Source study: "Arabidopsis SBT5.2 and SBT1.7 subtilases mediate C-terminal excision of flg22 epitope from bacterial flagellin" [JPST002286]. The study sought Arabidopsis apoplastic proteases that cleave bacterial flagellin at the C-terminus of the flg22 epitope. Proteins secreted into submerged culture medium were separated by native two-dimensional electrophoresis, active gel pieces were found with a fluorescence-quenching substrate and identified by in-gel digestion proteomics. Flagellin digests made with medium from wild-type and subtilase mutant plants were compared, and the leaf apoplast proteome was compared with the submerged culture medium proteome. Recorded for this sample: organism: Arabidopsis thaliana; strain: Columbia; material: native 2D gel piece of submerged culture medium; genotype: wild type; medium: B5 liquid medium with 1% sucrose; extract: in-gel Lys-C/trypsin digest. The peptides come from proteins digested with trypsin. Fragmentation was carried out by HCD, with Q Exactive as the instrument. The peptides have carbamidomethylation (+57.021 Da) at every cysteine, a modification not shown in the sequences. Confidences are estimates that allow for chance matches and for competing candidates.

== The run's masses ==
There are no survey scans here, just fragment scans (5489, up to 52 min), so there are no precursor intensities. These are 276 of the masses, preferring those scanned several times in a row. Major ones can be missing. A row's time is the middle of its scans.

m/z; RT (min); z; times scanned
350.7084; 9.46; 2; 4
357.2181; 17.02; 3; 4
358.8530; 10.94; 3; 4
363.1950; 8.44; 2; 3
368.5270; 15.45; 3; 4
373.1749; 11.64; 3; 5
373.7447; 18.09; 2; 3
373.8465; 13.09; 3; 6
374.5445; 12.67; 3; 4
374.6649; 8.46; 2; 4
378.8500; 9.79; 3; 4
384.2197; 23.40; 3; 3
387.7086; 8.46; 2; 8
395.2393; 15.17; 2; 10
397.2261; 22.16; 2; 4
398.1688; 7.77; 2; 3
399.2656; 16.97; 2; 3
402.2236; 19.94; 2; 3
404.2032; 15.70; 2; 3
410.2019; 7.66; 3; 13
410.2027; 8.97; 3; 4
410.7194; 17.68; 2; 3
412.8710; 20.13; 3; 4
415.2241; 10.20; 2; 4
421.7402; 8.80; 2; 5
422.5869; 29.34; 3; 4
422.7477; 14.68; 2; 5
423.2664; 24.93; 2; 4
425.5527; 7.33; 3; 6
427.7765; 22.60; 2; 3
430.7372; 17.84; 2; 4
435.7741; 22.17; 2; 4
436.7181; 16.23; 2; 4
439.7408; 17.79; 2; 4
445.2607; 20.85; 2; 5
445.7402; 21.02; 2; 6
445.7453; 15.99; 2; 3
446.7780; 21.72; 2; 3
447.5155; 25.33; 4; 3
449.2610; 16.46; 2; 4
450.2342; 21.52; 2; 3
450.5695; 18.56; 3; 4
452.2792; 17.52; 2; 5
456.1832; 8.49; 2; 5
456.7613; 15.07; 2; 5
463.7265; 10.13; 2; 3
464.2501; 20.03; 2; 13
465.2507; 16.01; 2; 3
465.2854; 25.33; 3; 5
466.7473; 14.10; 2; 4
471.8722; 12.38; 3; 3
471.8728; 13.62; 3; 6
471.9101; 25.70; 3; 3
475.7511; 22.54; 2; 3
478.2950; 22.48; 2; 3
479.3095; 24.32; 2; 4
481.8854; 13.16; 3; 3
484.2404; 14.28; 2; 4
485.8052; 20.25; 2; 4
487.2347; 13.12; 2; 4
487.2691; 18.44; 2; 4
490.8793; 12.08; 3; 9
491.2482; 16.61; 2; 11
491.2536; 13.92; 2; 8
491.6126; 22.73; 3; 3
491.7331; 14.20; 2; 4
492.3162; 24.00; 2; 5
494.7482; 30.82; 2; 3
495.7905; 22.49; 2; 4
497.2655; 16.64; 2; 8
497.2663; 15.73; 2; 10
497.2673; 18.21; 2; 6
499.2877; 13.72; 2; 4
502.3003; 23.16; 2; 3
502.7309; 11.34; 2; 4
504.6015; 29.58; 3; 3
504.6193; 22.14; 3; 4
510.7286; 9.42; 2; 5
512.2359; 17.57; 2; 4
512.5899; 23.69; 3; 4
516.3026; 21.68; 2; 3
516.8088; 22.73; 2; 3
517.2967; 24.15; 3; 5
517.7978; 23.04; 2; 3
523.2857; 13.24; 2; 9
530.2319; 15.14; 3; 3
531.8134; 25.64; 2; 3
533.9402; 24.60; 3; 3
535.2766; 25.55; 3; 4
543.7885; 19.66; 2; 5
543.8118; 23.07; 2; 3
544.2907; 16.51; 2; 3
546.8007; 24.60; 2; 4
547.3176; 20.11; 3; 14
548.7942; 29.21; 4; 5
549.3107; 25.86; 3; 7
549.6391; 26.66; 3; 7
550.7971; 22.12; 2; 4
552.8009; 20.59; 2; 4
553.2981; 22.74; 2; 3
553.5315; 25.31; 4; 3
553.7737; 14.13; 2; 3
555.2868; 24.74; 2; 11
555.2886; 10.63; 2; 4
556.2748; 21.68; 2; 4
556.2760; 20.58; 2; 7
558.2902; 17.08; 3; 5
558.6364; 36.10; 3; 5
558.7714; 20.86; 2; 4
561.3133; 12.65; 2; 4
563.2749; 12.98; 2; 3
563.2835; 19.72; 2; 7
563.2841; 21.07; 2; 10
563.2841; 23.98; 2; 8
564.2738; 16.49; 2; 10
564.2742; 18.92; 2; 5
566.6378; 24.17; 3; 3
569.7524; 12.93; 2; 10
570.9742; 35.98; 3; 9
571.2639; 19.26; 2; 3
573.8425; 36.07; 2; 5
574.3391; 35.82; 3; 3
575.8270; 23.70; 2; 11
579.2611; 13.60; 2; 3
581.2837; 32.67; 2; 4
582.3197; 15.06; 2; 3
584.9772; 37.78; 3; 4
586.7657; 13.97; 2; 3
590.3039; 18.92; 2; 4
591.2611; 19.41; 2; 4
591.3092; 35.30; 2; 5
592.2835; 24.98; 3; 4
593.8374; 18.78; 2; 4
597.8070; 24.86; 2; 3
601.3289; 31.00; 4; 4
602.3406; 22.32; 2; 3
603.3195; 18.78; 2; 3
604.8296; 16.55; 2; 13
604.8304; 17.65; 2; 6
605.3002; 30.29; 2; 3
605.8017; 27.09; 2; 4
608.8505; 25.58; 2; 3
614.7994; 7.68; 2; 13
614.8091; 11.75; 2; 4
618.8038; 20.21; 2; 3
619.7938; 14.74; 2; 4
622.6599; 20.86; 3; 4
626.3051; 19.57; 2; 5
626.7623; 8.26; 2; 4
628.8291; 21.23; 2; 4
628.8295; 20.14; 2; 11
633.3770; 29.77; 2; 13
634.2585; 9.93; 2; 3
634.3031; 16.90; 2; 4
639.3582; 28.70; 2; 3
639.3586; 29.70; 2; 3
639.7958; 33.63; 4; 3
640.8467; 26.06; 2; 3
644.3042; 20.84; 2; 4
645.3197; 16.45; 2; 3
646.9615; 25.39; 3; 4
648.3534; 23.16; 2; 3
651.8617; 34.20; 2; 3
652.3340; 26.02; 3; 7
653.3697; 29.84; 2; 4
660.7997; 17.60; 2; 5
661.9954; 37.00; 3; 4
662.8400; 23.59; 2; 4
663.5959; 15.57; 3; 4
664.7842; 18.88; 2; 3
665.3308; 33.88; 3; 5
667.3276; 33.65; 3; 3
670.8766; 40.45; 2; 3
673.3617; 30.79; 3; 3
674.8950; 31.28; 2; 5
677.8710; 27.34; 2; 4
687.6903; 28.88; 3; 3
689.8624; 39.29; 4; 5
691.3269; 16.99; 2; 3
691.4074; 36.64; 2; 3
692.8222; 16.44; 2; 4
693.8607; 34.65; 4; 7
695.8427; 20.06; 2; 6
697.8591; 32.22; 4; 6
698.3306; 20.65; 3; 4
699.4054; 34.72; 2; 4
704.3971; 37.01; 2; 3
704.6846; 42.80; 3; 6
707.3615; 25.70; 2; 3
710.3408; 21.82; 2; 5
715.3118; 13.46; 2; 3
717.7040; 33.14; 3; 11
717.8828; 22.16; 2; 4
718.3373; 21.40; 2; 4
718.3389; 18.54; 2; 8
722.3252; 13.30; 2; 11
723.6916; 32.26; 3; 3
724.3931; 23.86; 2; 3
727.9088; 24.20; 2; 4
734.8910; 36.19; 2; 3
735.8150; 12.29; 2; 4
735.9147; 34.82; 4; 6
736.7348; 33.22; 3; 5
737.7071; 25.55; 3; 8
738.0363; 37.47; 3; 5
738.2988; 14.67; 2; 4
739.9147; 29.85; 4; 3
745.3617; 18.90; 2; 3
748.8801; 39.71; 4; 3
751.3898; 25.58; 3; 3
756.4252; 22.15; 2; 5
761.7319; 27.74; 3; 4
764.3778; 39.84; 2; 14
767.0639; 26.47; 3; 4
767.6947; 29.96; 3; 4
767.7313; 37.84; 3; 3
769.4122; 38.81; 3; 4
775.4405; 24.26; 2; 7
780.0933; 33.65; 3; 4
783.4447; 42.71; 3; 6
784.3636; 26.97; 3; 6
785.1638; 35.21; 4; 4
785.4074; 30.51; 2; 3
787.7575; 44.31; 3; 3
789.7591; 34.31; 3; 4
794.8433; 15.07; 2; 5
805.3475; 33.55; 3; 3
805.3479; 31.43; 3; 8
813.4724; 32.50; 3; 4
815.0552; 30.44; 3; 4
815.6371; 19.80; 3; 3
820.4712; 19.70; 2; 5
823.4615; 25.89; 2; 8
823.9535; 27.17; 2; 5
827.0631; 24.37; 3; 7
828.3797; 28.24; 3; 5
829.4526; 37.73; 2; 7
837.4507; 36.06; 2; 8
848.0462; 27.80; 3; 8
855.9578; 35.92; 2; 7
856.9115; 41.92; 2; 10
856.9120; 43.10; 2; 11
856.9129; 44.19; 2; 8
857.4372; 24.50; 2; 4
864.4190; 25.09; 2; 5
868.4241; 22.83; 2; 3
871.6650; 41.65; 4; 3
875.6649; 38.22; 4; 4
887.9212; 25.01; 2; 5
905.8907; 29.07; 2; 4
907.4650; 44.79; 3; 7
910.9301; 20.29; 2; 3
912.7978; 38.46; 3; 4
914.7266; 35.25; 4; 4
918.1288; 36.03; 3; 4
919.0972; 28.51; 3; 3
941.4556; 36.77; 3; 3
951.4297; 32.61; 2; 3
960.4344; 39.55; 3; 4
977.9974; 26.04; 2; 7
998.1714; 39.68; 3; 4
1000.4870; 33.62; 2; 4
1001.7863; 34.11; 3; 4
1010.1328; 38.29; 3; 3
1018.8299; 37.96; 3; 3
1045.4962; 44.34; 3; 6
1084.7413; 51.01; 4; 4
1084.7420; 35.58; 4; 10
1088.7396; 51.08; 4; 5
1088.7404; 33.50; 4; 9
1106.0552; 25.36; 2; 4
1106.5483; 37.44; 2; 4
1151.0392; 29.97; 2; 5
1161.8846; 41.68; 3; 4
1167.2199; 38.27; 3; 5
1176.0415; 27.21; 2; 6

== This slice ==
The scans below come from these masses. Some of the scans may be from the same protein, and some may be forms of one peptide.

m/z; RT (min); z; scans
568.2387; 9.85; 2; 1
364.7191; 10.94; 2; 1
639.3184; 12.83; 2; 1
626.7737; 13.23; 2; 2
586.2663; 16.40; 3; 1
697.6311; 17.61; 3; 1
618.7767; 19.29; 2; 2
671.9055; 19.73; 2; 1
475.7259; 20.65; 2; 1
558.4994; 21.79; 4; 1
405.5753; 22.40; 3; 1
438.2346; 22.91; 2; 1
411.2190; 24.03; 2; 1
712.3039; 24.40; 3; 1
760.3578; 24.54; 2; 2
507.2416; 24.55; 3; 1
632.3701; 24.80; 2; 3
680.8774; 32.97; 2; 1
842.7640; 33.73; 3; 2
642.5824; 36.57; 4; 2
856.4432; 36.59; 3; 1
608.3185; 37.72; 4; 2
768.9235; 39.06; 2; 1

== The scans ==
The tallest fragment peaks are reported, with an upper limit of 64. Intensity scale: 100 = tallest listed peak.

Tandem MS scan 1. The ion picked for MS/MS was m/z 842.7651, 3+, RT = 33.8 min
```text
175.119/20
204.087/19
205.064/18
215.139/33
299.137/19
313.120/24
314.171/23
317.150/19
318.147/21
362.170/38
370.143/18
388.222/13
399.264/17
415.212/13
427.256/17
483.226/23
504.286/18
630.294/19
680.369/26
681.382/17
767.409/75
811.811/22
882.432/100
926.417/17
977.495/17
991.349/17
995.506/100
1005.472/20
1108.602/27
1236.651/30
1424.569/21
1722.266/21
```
What each peak is: [(175.119, "y1"), (215.139, "a2"), (299.137, "int(PNS)"), (314.171, "b3"), (399.264, "a4"), (427.256, "b4"), (504.286, "y4-H2O"), (680.369, "y6"), (767.409, "y7"), (882.432, "y8"), (977.495, "y9-H2O"), (995.506, "y9"), (1108.602, "y10"), (1236.651, "y12")]
What it could be:
#1 ELAITPNSFSTEGAIIDSGTVFTR	fairly confident
Source protein: Aspartyl protease AED1 (AED1, Q9LEW3, Arabidopsis thaliana)

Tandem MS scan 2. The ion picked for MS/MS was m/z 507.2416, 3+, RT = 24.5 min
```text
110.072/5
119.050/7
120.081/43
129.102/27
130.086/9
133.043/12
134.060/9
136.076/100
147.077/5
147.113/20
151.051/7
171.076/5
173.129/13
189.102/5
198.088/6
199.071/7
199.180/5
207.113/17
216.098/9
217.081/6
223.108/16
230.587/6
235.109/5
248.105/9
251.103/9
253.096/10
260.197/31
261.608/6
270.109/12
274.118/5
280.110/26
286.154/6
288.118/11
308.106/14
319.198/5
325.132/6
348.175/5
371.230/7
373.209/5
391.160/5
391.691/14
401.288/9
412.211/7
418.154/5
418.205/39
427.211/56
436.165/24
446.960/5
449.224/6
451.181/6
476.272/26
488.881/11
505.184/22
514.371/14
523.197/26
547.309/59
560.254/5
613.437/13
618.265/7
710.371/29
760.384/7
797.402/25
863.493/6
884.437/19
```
What each peak is: [(120.081, "F immonium"), (129.102, "y1-H2O"), (130.086, "y1-NH3"), (133.043, "a1"), (136.076, "Y immonium"), (147.113, "y1"), (198.088, "int(QS-H2O)"), (199.071, "int(SE-H2O)"), (207.113, "int(YA-CO)"), (216.098, "int(QS)"), (217.081, "int(SE)"), (223.108, "int(SY-CO)"), (235.109, "int(YA)"), (251.103, "int(SY)"), (260.197, "y2"), (270.109, "int(ASE-H2O)"), (280.110, "a2"), (288.118, "int(ASE)"), (308.106, "b2"), (371.230, "y3-H2O"), (418.154, "b3-H2O"), (436.165, "b3"), (451.181, "int(YASE)"), (476.272, "y4"), (505.184, "b4-H2O"), (523.197, "b4"), (547.309, "y5"), (618.265, "b5-H2O"), (710.371, "y6"), (797.402, "y7"), (884.437, "y8")]
What it could be:
#1 CFQSLSSYASEIK	confident
Source protein: Pectinesterase inhibitor 7 (PMEI7, Q9SB37, Arabidopsis thaliana)

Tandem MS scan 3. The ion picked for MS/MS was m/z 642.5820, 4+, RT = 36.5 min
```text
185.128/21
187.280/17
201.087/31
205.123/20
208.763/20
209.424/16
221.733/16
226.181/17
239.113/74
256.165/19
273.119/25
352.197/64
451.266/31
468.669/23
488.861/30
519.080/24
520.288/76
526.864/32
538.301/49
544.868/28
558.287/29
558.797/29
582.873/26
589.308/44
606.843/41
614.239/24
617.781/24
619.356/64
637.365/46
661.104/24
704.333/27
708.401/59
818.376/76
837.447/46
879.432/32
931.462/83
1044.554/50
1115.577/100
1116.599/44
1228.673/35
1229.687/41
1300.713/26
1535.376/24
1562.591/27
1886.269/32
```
What each peak is: [(185.128, "int(AL)"), (201.087, "int(AE)"), (239.113, "b2"), (256.165, "int(ALA)"), (273.119, "int(SNA)"), (352.197, "b3"), (451.266, "b4"), (520.288, "b5-H2O"), (538.301, "b5"), (558.287, "y10^2+"), (589.308, "y5"), (619.356, "b6-H2O"), (637.365, "b6"), (704.333, "y6"), (708.401, "b7"), (818.376, "y7"), (837.447, "b8"), (931.462, "y8"), (1044.554, "y9"), (1115.577, "y10"), (1228.673, "y11"), (1229.687, "y11 iso1")]
What it could be:
#1 THIVSVAEETSNALALINDFASKH	confident
Source protein: Pectinesterase inhibitor 7 (PMEI7, Q9SB37, Arabidopsis thaliana)

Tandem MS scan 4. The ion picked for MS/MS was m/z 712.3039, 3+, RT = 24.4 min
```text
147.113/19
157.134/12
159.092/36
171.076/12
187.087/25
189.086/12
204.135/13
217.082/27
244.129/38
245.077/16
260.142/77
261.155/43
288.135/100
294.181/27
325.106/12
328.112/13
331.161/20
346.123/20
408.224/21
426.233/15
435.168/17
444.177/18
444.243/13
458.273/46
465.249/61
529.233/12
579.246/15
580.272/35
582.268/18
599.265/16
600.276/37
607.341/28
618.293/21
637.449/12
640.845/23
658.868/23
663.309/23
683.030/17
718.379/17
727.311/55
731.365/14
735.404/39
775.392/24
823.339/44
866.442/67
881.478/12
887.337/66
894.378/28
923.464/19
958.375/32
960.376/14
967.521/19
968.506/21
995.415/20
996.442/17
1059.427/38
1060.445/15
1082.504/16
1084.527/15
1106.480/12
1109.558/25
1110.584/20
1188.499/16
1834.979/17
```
What each peak is: [(147.113, "y1"), (159.092, "W immonium"), (171.076, "int(TS-H2O)"), (189.086, "int(TS)"), (204.135, "y2"), (217.082, "int(TD)"), (244.129, "y3-NH3"), (245.077, "int(DE)"), (260.142, "a2"), (261.155, "y3"), (288.135, "b2"), (328.112, "int(TDE-H2O)"), (331.161, "int(TSAA)"), (346.123, "int(TDE)"), (408.224, "y4"), (435.168, "y8-H2O^2+"), (444.177, "y8^2+"), (465.249, "y5"), (529.233, "b5-H2O"), (580.272, "y6"), (600.276, "b6-H2O"), (618.293, "b6"), (663.309, "y7-CH4SO"), (727.311, "y7"), (731.365, "b7"), (823.339, "y8-CH4SO"), (887.337, "y8"), (894.378, "y9-CH4SO"), (958.375, "y9"), (1059.427, "y10")]
What it could be:
#1 TWTSAALTDETACM[+15.9949]DGFGGK	confident
Source protein: Pectinesterase inhibitor 7 (PMEI7, Q9SB37, Arabidopsis thaliana)

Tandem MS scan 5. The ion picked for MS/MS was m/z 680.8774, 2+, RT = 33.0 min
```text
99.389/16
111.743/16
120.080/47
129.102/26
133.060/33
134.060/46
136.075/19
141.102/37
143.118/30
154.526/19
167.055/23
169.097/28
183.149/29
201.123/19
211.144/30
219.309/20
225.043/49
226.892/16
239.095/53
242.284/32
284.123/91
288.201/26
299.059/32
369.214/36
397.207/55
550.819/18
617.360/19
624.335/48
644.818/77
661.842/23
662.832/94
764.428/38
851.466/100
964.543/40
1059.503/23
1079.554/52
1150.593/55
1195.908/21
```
What each peak is: [(120.080, "F immonium"), (183.149, "a2"), (211.144, "b2"), (284.123, "int(PAD)"), (288.201, "y2"), (369.214, "a4"), (397.207, "b4"), (617.360, "y5"), (624.335, "y11^2+"), (764.428, "y6"), (851.466, "y7"), (964.543, "y8"), (1079.554, "y9"), (1150.593, "y10")]
What it could be:
#1 LPADISFLSELR	confident
Source protein: Leucine-rich repeat receptor protein kinase HPCA1 (HPCA1, Q8GZ99, Arabidopsis thaliana)

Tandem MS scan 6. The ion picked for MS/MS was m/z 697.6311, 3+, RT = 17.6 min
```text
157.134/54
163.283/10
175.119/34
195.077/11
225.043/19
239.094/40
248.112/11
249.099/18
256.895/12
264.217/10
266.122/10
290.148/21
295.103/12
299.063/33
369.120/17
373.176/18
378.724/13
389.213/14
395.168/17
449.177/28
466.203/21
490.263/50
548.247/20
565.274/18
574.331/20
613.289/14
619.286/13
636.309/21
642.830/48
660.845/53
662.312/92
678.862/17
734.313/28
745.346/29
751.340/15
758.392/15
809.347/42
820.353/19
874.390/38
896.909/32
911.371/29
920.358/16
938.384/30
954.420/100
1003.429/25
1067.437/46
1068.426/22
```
What each peak is: [(175.119, "y1"), (248.112, "b2-H2O"), (249.099, "b2-NH3"), (266.122, "b2"), (290.148, "y2"), (373.176, "int(GDTV)"), (389.213, "y3"), (395.168, "b3"), (449.177, "b4-NH3"), (466.203, "b4"), (490.263, "y4"), (548.247, "b5-NH3"), (565.274, "b5"), (619.286, "b6-NH3"), (636.309, "b6"), (662.312, "y6"), (734.313, "b7-NH3"), (745.346, "y7-CH4SO"), (751.340, "b7"), (809.347, "y7"), (874.390, "y8-CH4SO"), (911.371, "b8"), (938.384, "y8"), (1003.429, "y9-CH4SO"), (1067.437, "y9")]
What it could be:
#1 QHEAVADCLEEM[+15.9949]GDTVDR	confident
Source protein: Pectinesterase inhibitor 7 (PMEI7, Q9SB37, Arabidopsis thaliana)

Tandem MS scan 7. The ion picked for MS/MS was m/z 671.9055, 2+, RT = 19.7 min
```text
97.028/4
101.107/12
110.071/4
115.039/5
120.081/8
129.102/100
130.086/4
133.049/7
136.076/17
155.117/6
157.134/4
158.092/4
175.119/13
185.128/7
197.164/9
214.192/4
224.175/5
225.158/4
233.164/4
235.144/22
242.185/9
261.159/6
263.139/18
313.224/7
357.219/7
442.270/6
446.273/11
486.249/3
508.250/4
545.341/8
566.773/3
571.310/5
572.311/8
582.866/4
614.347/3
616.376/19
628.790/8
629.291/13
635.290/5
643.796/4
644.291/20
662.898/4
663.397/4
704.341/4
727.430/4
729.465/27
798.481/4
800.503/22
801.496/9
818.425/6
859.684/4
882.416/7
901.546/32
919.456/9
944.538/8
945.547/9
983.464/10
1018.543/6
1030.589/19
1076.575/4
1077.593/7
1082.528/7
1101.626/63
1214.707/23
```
What each peak is: [(101.107, "a1"), (157.134, "int(LA-CO)"), (158.092, "y1-NH3"), (175.119, "y1"), (185.128, "int(LA)"), (214.192, "a2"), (224.175, "b2-H2O"), (225.158, "b2-NH3"), (242.185, "b2"), (313.224, "b3"), (442.270, "b4"), (446.273, "y4"), (545.341, "y5"), (614.347, "b6"), (616.376, "y6"), (662.898, "p-H2O^2+"), (663.397, "p-NH3^2+"), (727.430, "b7"), (729.465, "y7"), (798.481, "b8"), (800.503, "y8"), (901.546, "y9"), (1030.589, "y10"), (1101.626, "y11"), (1214.707, "y12")]
What it could be:
#1 KLAETALAVSIAR	confident
Source protein: Pectinesterase inhibitor 7 (PMEI7, Q9SB37, Arabidopsis thaliana)

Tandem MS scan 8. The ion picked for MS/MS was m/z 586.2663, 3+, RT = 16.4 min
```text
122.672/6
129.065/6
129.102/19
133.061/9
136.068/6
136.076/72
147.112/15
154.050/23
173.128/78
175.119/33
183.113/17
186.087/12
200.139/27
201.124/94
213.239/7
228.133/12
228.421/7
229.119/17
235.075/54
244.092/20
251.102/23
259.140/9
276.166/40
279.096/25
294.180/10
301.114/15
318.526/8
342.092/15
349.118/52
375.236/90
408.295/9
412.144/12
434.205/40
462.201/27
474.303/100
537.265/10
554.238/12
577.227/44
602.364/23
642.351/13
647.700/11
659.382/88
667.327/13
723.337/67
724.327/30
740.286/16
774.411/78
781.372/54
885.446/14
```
What each peak is: [(136.076, "Y immonium"), (173.128, "int(VT-CO)"), (175.119, "y1"), (183.113, "int(VT-H2O)"), (186.087, "int(GQ)"), (200.139, "int(NI-CO)"), (201.124, "int(VT)"), (228.133, "int(NI)"), (229.119, "int(ID)"), (235.075, "b2"), (244.092, "int(DQ)"), (251.102, "int(DY-CO)"), (259.140, "y2-NH3"), (276.166, "y2"), (279.096, "int(DY)"), (301.114, "int(QDG)"), (349.118, "b3"), (375.236, "y3"), (434.205, "a4"), (462.201, "b4"), (474.303, "y4"), (577.227, "b5"), (602.364, "y5"), (642.351, "y6-NH3"), (659.382, "y6"), (740.286, "b6"), (774.411, "y7"), (885.446, "y8-NH3")]
What it could be:
#1 SM[+15.9949]NIDYDQDGQVVTR	confident
Source protein: Jacalin-related lectin 8 (JAL8, F4IB94, Arabidopsis thaliana)

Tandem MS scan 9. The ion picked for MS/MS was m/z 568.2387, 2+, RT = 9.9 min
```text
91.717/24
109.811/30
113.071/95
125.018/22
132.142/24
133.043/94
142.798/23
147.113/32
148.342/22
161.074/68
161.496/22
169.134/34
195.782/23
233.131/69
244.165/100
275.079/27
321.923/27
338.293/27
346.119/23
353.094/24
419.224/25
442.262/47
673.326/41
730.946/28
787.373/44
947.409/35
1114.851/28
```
What each peak is: [(133.043, "C(cam) immonium"), (147.113, "y1"), (161.074, "a2"), (244.165, "y2"), (346.119, "int(CNA)"), (442.262, "y4"), (673.326, "y6"), (787.373, "y7"), (947.409, "y8")]
What it could be:
#1 GMCNACPTPK	confident
Source protein: EP1-like glycoprotein 2 (At1g78830, Q9ZVA2, Arabidopsis thaliana)

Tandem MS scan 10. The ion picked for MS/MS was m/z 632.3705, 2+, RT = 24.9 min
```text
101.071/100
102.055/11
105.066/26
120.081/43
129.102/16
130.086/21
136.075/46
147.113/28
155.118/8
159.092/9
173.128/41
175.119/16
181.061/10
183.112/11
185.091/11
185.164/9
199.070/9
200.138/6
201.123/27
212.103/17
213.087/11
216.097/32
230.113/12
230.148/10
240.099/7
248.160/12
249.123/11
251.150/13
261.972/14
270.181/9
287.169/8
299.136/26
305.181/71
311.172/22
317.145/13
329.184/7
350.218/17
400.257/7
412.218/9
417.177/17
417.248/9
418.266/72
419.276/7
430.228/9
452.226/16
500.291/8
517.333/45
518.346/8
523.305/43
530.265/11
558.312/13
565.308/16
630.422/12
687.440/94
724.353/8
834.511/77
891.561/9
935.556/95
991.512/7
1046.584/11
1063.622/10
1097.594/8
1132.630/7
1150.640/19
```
What each peak is: [(101.071, "Q immonium"), (120.081, "F immonium"), (129.102, "y1-H2O"), (130.086, "y1-NH3"), (147.113, "y1"), (173.128, "a2"), (183.112, "b2-H2O"), (201.123, "b2"), (212.103, "int(QT-H2O)"), (216.097, "int(SQ)"), (230.113, "int(QT)"), (230.148, "y2-H2O"), (248.160, "y2"), (249.123, "int(TF)"), (270.181, "int(GLV)"), (287.169, "y3-H2O"), (299.136, "int(SQT-H2O)"), (305.181, "y3"), (311.172, "b3-H2O"), (317.145, "int(SQT)"), (329.184, "b3"), (400.257, "y4-H2O"), (412.218, "b4-H2O"), (417.248, "int(FGLV)"), (418.266, "y4"), (430.228, "b4"), (517.333, "y5"), (523.305, "y10-H2O^2+"), (630.422, "y6"), (687.440, "y7"), (834.511, "y8"), (935.556, "y9"), (1046.584, "y10-NH3"), (1063.622, "y10"), (1132.630, "y11-H2O"), (1150.640, "y11")]
What it could be:
#1 ISQTFGLVIGTK	confident
Source protein: Jacalin-related lectin 8 (JAL8, F4IB94, Arabidopsis thaliana)

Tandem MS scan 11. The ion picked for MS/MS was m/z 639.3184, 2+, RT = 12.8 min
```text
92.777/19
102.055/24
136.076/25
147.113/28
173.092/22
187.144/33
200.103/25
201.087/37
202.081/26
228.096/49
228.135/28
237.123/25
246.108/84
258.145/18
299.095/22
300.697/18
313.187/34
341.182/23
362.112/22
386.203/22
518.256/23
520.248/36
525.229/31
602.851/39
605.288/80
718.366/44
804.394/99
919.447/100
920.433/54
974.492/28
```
What each peak is: [(147.113, "y1"), (202.081, "int(NS)"), (228.096, "b3-H2O"), (228.135, "int(LN)"), (246.108, "b3"), (258.145, "y2-NH3"), (341.182, "b4-H2O"), (386.203, "y3-NH3"), (518.256, "y4"), (605.288, "y5"), (718.366, "y6"), (919.447, "y8")]
What it could be:
#1 SGTLNSLSDQQK	confident
Source protein: Fasciclin-like arabinogalactan protein 11 (FLA11, Q8LEJ6, Arabidopsis thaliana)

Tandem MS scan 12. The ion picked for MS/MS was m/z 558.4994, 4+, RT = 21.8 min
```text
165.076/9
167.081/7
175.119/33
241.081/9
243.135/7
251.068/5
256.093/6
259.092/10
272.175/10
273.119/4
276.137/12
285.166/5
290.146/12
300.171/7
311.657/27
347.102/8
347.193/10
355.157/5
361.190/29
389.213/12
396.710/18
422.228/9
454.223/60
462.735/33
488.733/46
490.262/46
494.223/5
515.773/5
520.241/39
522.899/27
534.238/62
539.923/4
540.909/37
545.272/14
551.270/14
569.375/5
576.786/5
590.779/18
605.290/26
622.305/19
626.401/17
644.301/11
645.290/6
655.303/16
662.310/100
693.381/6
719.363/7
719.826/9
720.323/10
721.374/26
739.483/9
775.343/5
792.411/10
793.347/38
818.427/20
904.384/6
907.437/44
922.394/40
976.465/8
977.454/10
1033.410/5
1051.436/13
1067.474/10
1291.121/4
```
Relative to scan 6, the neutral mass is about 140.10 Da heavier. Recurring here: that scan's y1, y2, y3, y4 and y6.
What each peak is: [(175.119, "y1"), (241.081, "int(EE-H2O)"), (243.135, "int(LE)"), (259.092, "int(EE)"), (273.119, "y2-NH3"), (276.137, "b4^2+"), (285.166, "b2"), (290.146, "y2"), (311.657, "b5^2+"), (347.102, "int(ADC)"), (361.190, "b6^2+"), (389.213, "y3"), (396.710, "b7^2+"), (422.228, "b3"), (454.223, "b8^2+"), (490.262, "y4"), (534.238, "b9^2+"), (551.270, "b4"), (590.779, "b10^2+"), (605.290, "y5"), (622.305, "b5"), (644.301, "y6-H2O"), (645.290, "y6-NH3"), (655.303, "b11^2+"), (662.310, "y6"), (693.381, "a6"), (719.826, "b12^2+"), (720.323, "b12^2+ iso1"), (721.374, "b6"), (775.343, "y7-H2O"), (792.411, "b7"), (793.347, "y7"), (904.384, "y8-H2O"), (907.437, "b8"), (922.394, "y8"), (1051.436, "y9"), (1067.474, "b9")]
What it could be:
#1 RQHEAVADCLEEMGDTVDR	confident
Source protein: Pectinesterase inhibitor 7 (PMEI7, Q9SB37, Arabidopsis thaliana)

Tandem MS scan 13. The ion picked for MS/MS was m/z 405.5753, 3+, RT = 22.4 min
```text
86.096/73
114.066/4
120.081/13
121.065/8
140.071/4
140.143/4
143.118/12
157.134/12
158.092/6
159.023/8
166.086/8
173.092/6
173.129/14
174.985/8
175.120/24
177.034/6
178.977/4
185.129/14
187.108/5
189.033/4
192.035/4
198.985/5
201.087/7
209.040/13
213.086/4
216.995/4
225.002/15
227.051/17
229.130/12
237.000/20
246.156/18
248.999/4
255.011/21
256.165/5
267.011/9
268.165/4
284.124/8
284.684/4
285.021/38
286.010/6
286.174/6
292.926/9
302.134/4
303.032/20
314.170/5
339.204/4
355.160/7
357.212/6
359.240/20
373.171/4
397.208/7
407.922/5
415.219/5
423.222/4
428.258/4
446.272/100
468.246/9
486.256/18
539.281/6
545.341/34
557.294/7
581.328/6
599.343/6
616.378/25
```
Relative to scan 7, the neutral mass is about 128.09 Da lighter. Shared peaks include scan 7's y1, y4, y5 and y6. Moved by the same mass: that scan's b3 to 185.129 (b2 here), b4 to 314.170 (b3 here), b6 to 486.256 (b5 here), b7 to 599.343 (b6 here).
What each peak is: [(86.096, "L/I immonium"), (157.134, "a2"), (158.092, "y1-NH3"), (173.092, "int(TA)"), (175.120, "y1"), (185.129, "b2"), (187.108, "int(VS)"), (201.087, "int(AE)"), (229.130, "y2-NH3"), (246.156, "y2"), (256.165, "int(ALA)"), (284.124, "int(AET-H2O)"), (286.174, "a3"), (302.134, "int(AET)"), (314.170, "b3"), (357.212, "int(TALA)"), (359.240, "y3"), (373.171, "int(AETA)"), (397.208, "b4-H2O"), (415.219, "b4"), (428.258, "y4-H2O"), (446.272, "y4"), (468.246, "b5-H2O"), (486.256, "b5"), (545.341, "y5"), (581.328, "b6-H2O"), (599.343, "b6"), (616.378, "y6")]
What it could be:
#1 LAETALAVSIAR	confident
Source protein: Pectinesterase inhibitor 7 (PMEI7, Q9SB37, Arabidopsis thaliana)

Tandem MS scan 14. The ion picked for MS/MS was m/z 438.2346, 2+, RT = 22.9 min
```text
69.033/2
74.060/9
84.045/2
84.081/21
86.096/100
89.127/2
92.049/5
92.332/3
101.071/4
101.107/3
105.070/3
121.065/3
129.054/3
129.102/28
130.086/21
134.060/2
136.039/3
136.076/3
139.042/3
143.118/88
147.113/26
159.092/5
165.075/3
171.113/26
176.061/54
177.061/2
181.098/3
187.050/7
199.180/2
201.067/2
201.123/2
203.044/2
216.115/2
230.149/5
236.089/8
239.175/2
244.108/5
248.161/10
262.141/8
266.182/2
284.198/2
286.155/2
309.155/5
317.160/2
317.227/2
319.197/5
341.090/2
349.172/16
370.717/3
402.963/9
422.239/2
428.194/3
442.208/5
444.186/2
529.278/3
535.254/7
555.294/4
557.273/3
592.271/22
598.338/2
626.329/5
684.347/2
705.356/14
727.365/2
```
What each peak is: [(84.081, "K-NH3 immonium"), (86.096, "L/I immonium"), (101.107, "K immonium"), (129.102, "y1-H2O"), (130.086, "y1-NH3"), (143.118, "a2"), (147.113, "y1"), (159.092, "W immonium"), (171.113, "b2"), (216.115, "int(GW-CO)"), (244.108, "int(GW)"), (262.141, "y2"), (284.198, "b3"), (349.172, "y3"), (535.254, "y4"), (592.271, "y5"), (705.356, "y6")]
What it could be:
#1 GLLGWSDK	confident
Source protein: EP1-like glycoprotein 2 (At1g78830, Q9ZVA2, Arabidopsis thaliana)

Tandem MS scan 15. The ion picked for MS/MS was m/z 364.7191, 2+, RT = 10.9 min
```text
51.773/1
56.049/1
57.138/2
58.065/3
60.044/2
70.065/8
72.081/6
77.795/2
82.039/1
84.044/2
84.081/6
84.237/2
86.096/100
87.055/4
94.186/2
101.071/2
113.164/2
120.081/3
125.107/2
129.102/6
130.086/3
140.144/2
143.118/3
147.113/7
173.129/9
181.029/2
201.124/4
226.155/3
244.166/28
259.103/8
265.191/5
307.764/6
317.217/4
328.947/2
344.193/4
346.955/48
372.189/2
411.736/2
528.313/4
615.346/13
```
What each peak is: [(60.044, "S immonium"), (70.065, "P immonium"), (84.081, "K-NH3 immonium"), (86.096, "L/I immonium"), (87.055, "N immonium"), (129.102, "y1-H2O"), (130.086, "y1-NH3"), (147.113, "y1"), (173.129, "a2"), (201.124, "b2"), (226.155, "y2-H2O"), (244.166, "y2"), (259.103, "int(SGN)"), (344.193, "a4"), (372.189, "b4"), (528.313, "y5"), (615.346, "y6")]
What it could be:
#1 LSGNIPK	fairly confident
Source protein: Leucine-rich repeat receptor protein kinase HPCA1 (HPCA1, Q8GZ99, Arabidopsis thaliana) (or a close relative)

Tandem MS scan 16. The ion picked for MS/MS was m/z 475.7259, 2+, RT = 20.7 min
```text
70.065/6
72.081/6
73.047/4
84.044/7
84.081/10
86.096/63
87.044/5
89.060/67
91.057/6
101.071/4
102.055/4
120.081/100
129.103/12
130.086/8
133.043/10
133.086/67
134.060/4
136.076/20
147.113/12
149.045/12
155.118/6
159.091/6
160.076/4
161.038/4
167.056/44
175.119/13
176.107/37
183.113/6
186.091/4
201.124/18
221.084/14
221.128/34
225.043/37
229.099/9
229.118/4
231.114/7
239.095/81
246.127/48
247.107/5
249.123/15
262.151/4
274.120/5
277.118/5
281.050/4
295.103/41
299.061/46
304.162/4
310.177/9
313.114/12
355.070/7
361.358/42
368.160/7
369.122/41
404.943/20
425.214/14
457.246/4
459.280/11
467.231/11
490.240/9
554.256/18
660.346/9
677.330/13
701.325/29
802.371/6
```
What each peak is: [(84.081, "K-NH3 immonium"), (86.096, "L/I immonium"), (120.081, "F immonium"), (129.103, "y1-H2O"), (130.086, "y1-NH3"), (133.043, "a1"), (136.076, "Y immonium"), (147.113, "y1"), (246.127, "a2"), (274.120, "b2"), (310.177, "y2"), (368.160, "int(GYF)"), (457.246, "y3"), (677.330, "y5")]
What it could be:
#1 CLGYFYK	fairly confident
Source protein: EP1-like glycoprotein 2 (At1g78830, Q9ZVA2, Arabidopsis thaliana) (or a close relative)

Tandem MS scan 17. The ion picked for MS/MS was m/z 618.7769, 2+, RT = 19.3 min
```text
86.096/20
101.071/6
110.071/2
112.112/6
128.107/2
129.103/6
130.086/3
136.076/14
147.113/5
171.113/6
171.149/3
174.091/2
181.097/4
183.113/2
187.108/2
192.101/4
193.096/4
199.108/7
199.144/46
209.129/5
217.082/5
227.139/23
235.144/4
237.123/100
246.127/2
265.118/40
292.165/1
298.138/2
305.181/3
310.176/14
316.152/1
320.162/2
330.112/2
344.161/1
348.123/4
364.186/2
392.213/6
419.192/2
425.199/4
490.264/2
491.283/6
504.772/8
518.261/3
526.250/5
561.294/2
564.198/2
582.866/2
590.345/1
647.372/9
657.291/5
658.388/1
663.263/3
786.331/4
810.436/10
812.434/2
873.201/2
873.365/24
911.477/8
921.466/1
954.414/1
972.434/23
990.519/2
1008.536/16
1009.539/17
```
What each peak is: [(129.103, "y1-H2O"), (130.086, "y1-NH3"), (136.076, "Y immonium"), (147.113, "y1"), (187.108, "int(VS)"), (217.082, "int(SE)"), (237.123, "a2"), (265.118, "b2"), (292.165, "y2-H2O"), (298.138, "int(VSE-H2O)"), (310.176, "y2"), (316.152, "int(VSE)"), (330.112, "int(SEM-H2O)"), (348.123, "int(SEM)"), (364.186, "b3"), (425.199, "y3"), (526.250, "y4"), (657.291, "y5"), (786.331, "y6"), (873.365, "y7"), (954.414, "y8-H2O"), (972.434, "y8")]
What it could be:
#1 TYVSEMTDYK	confident
Source protein: Pectinesterase inhibitor 7 (PMEI7, Q9SB37, Arabidopsis thaliana)

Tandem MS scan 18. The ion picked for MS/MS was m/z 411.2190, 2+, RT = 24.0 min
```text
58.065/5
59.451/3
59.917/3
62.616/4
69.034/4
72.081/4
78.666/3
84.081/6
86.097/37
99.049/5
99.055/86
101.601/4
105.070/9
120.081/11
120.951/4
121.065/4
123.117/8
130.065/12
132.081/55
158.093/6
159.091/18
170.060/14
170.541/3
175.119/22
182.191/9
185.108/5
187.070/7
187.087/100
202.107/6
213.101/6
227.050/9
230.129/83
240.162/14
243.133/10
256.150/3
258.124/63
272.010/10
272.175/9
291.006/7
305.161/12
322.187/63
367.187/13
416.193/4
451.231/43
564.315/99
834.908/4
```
What each peak is: none made
What it could be: unknown

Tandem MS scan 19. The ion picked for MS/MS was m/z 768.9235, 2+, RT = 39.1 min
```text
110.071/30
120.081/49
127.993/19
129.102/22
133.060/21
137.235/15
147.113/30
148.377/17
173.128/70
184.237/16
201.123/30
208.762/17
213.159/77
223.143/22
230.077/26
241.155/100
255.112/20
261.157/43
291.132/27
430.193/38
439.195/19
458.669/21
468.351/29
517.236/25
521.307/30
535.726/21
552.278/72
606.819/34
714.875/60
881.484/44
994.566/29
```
What each peak is: [(120.081, "F immonium"), (129.102, "y1-H2O"), (147.113, "y1"), (173.128, "a2"), (201.123, "b2"), (261.157, "y2"), (430.193, "b4"), (521.307, "y4"), (881.484, "y7"), (994.566, "y8")]
What it could be:
#1 SLNDLIFNVFINK	confident
Source protein: Probable receptor-like protein kinase At5g61350 (At5g61350, Q9FLJ8, Arabidopsis thaliana)

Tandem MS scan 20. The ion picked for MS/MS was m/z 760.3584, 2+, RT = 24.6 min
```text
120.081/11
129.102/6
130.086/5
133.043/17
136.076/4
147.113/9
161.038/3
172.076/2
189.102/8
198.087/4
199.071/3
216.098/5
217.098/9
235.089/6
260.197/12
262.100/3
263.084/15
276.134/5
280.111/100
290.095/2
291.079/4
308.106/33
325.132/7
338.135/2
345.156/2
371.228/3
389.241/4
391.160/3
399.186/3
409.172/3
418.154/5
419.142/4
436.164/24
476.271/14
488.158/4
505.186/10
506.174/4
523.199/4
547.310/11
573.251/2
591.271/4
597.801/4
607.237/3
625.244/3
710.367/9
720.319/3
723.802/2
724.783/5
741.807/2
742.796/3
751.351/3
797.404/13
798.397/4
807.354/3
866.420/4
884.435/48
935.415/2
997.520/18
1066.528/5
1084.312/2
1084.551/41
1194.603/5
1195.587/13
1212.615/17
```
Same neutral mass as scan 2, at another charge and at about the same time. Recurring here: scan 2's b4, y1, y2, y4, y5, y6, y7 and y8.
What each peak is: [(120.081, "F immonium"), (129.102, "y1-H2O"), (130.086, "y1-NH3"), (133.043, "a1"), (136.076, "Y immonium"), (147.113, "y1"), (198.087, "int(QS-H2O)"), (216.098, "int(QS)"), (260.197, "y2"), (276.134, "int(FQ)"), (280.111, "a2"), (290.095, "b2-H2O"), (308.106, "b2"), (338.135, "int(SSY)"), (371.228, "y3-H2O"), (389.241, "y3"), (409.172, "int(SSYA)"), (418.154, "b3-H2O"), (419.142, "b3-NH3"), (436.164, "b3"), (476.271, "y4"), (505.186, "b4-H2O"), (506.174, "b4-NH3"), (523.199, "b4"), (547.310, "y5"), (597.801, "y11-H2O^2+"), (710.367, "y6"), (751.351, "p-H2O^2+"), (797.404, "y7"), (866.420, "y8-H2O"), (884.435, "y8"), (997.520, "y9"), (1084.551, "y10"), (1194.603, "y11-H2O"), (1195.587, "y11-NH3"), (1212.615, "y11")]
What it could be:
#1 CFQSLSSYASEIK	confident
Source protein: Pectinesterase inhibitor 7 (PMEI7, Q9SB37, Arabidopsis thaliana)

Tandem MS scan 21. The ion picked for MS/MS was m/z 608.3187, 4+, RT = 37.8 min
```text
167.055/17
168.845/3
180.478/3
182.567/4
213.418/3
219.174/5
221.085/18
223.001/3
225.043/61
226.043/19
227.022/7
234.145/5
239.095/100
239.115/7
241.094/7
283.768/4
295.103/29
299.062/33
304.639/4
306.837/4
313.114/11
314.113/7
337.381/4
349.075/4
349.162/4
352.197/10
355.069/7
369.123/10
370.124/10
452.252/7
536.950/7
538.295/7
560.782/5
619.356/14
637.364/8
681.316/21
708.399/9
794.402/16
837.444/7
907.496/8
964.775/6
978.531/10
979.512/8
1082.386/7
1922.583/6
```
Compared with scan 3, the neutral mass is about 137.05 Da lighter. Recurring here: scan 3's b2, b3, b5, b6, b7 and b8. Moved by the same mass: that scan's y5 to 452.252 (y4 here), y7 to 681.316 (y6 here), y8 to 794.402 (y7 here), y9 to 907.496 (y8 here), y10 to 978.531 (y9 here).
What each peak is: [(234.145, "y2"), (239.115, "b2"), (352.197, "b3"), (452.252, "y4"), (538.295, "b5"), (619.356, "b6-H2O"), (637.364, "b6"), (681.316, "y6"), (708.399, "b7"), (794.402, "y7"), (837.444, "b8"), (907.496, "y8"), (978.531, "y9")]
What it could be:
#1 THIVSVAEETSNALALINDFASK	confident
Source protein: Pectinesterase inhibitor 7 (PMEI7, Q9SB37, Arabidopsis thaliana)

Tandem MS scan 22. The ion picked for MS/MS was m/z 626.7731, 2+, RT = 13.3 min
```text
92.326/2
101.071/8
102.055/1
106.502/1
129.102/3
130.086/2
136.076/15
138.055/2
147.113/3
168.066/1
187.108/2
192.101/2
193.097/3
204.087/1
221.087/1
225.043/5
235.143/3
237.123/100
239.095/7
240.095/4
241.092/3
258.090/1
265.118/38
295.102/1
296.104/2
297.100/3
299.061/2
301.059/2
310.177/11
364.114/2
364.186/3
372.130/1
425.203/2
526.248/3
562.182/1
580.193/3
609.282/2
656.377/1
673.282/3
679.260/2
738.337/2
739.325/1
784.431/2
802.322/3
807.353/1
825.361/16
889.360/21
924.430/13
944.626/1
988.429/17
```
Relative to scan 17, the neutral mass is about 15.99 Da heavier. Recurring here: scan 17's b2, b3, y1, y2, y3 and y4. Shifted by that mass: that scan's y5 to 673.282, y6 to 802.322, y7 to 889.360, y8 to 988.429.
What each peak is: [(102.055, "E immonium"), (129.102, "y1-H2O"), (130.086, "y1-NH3"), (136.076, "Y immonium"), (147.113, "y1"), (187.108, "int(VS)"), (237.123, "a2"), (265.118, "b2"), (310.177, "y2"), (364.186, "b3"), (425.203, "y3"), (526.248, "y4"), (673.282, "y5"), (802.322, "y6"), (825.361, "y7-CH4SO"), (889.360, "y7"), (924.430, "y8-CH4SO"), (988.429, "y8")]
What it could be:
#1 TYVSEM[+15.9949]TDYK	confident
Source protein: Pectinesterase inhibitor 7 (PMEI7, Q9SB37, Arabidopsis thaliana)

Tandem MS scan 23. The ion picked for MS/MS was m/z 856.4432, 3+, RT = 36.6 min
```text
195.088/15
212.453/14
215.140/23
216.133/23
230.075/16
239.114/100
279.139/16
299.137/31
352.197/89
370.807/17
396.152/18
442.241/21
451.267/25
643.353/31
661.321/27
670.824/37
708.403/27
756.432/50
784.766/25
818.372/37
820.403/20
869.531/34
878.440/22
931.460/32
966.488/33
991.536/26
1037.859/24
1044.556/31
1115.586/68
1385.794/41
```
The same neutral mass as scan 3, at another charge and at about the same time. Shared peaks include that scan's b2, b3, b4, b7, y7, y8, y9 and y10.
What each peak is: [(216.133, "int(SK)"), (230.075, "int(ND)"), (239.114, "b2"), (352.197, "b3"), (442.241, "y4"), (451.267, "b4"), (661.321, "b13-H2O^2+"), (708.403, "b7"), (818.372, "y7"), (931.460, "y8"), (966.488, "b9"), (1044.556, "y9"), (1115.586, "y10")]
What it could be:
#1 THIVSVAEETSNALALINDFASKH	fairly confident
Source protein: Pectinesterase inhibitor 7 (PMEI7, Q9SB37, Arabidopsis thaliana)

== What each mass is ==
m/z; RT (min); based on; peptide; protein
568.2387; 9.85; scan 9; GMCNACPTPK; At1g78830
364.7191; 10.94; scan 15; LSGNIPK; HPCA1 (or a close relative)
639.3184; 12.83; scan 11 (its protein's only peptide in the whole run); SGTLNSLSDQQK; FLA11 (rests on one peptide)
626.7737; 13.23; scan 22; TYVSEM[+15.9949]TDYK; PMEI7
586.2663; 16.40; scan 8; SM[+15.9949]NIDYDQDGQVVTR; JAL8
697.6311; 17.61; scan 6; QHEAVADCLEEM[+15.9949]GDTVDR; PMEI7
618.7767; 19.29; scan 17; TYVSEMTDYK; PMEI7
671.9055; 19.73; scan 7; KLAETALAVSIAR; PMEI7
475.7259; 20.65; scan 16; CLGYFYK; At1g78830 (or a close relative)
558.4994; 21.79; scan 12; RQHEAVADCLEEMGDTVDR; PMEI7
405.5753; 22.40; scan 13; LAETALAVSIAR; PMEI7
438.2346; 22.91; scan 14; GLLGWSDK; At1g78830
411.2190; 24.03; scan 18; unknown; -
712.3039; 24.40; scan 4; TWTSAALTDETACM[+15.9949]DGFGGK; PMEI7
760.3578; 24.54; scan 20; CFQSLSSYASEIK; PMEI7
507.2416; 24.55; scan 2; CFQSLSSYASEIK; PMEI7
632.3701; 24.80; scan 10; ISQTFGLVIGTK; JAL8
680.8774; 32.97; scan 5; LPADISFLSELR; HPCA1
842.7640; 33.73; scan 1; ELAITPNSFSTEGAIIDSGTVFTR; AED1
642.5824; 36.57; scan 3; THIVSVAEETSNALALINDFASKH; PMEI7
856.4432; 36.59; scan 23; THIVSVAEETSNALALINDFASKH; PMEI7
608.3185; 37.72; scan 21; THIVSVAEETSNALALINDFASK; PMEI7
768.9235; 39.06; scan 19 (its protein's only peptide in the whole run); SLNDLIFNVFINK; At5g61350 (rests on one peptide)

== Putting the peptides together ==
- Scans 2, 3, 4, 6, 7, 12, 13, 17, 20, 21, 22 and 23: 9 peptides of Pectinesterase inhibitor 7 (PMEI7, Q9SB37, Arabidopsis thaliana). These scans cover residues 51-63, 68-80, 86-95, 100-118, 147-166 and 178-201 of its 201 residues.
- Scans 5 and 15: 2 peptides of Leucine-rich repeat receptor protein kinase HPCA1 (HPCA1, Q8GZ99, Arabidopsis thaliana). These scans cover residues 81-92 and 205-211 of its 953 residues. 1 of the peptides could also come from a close relative.
- Scans 8 and 10: 2 peptides of Jacalin-related lectin 8 (JAL8, F4IB94, Arabidopsis thaliana). These scans cover residues 203-217 and 268-279 of its 313 residues.
- Scans 9, 14 and 16: 3 peptides of EP1-like glycoprotein 2 (At1g78830, Q9ZVA2, Arabidopsis thaliana). These scans cover residues 347-364 and 420-426 of its 455 residues. 1 of the peptides could also come from a close relative.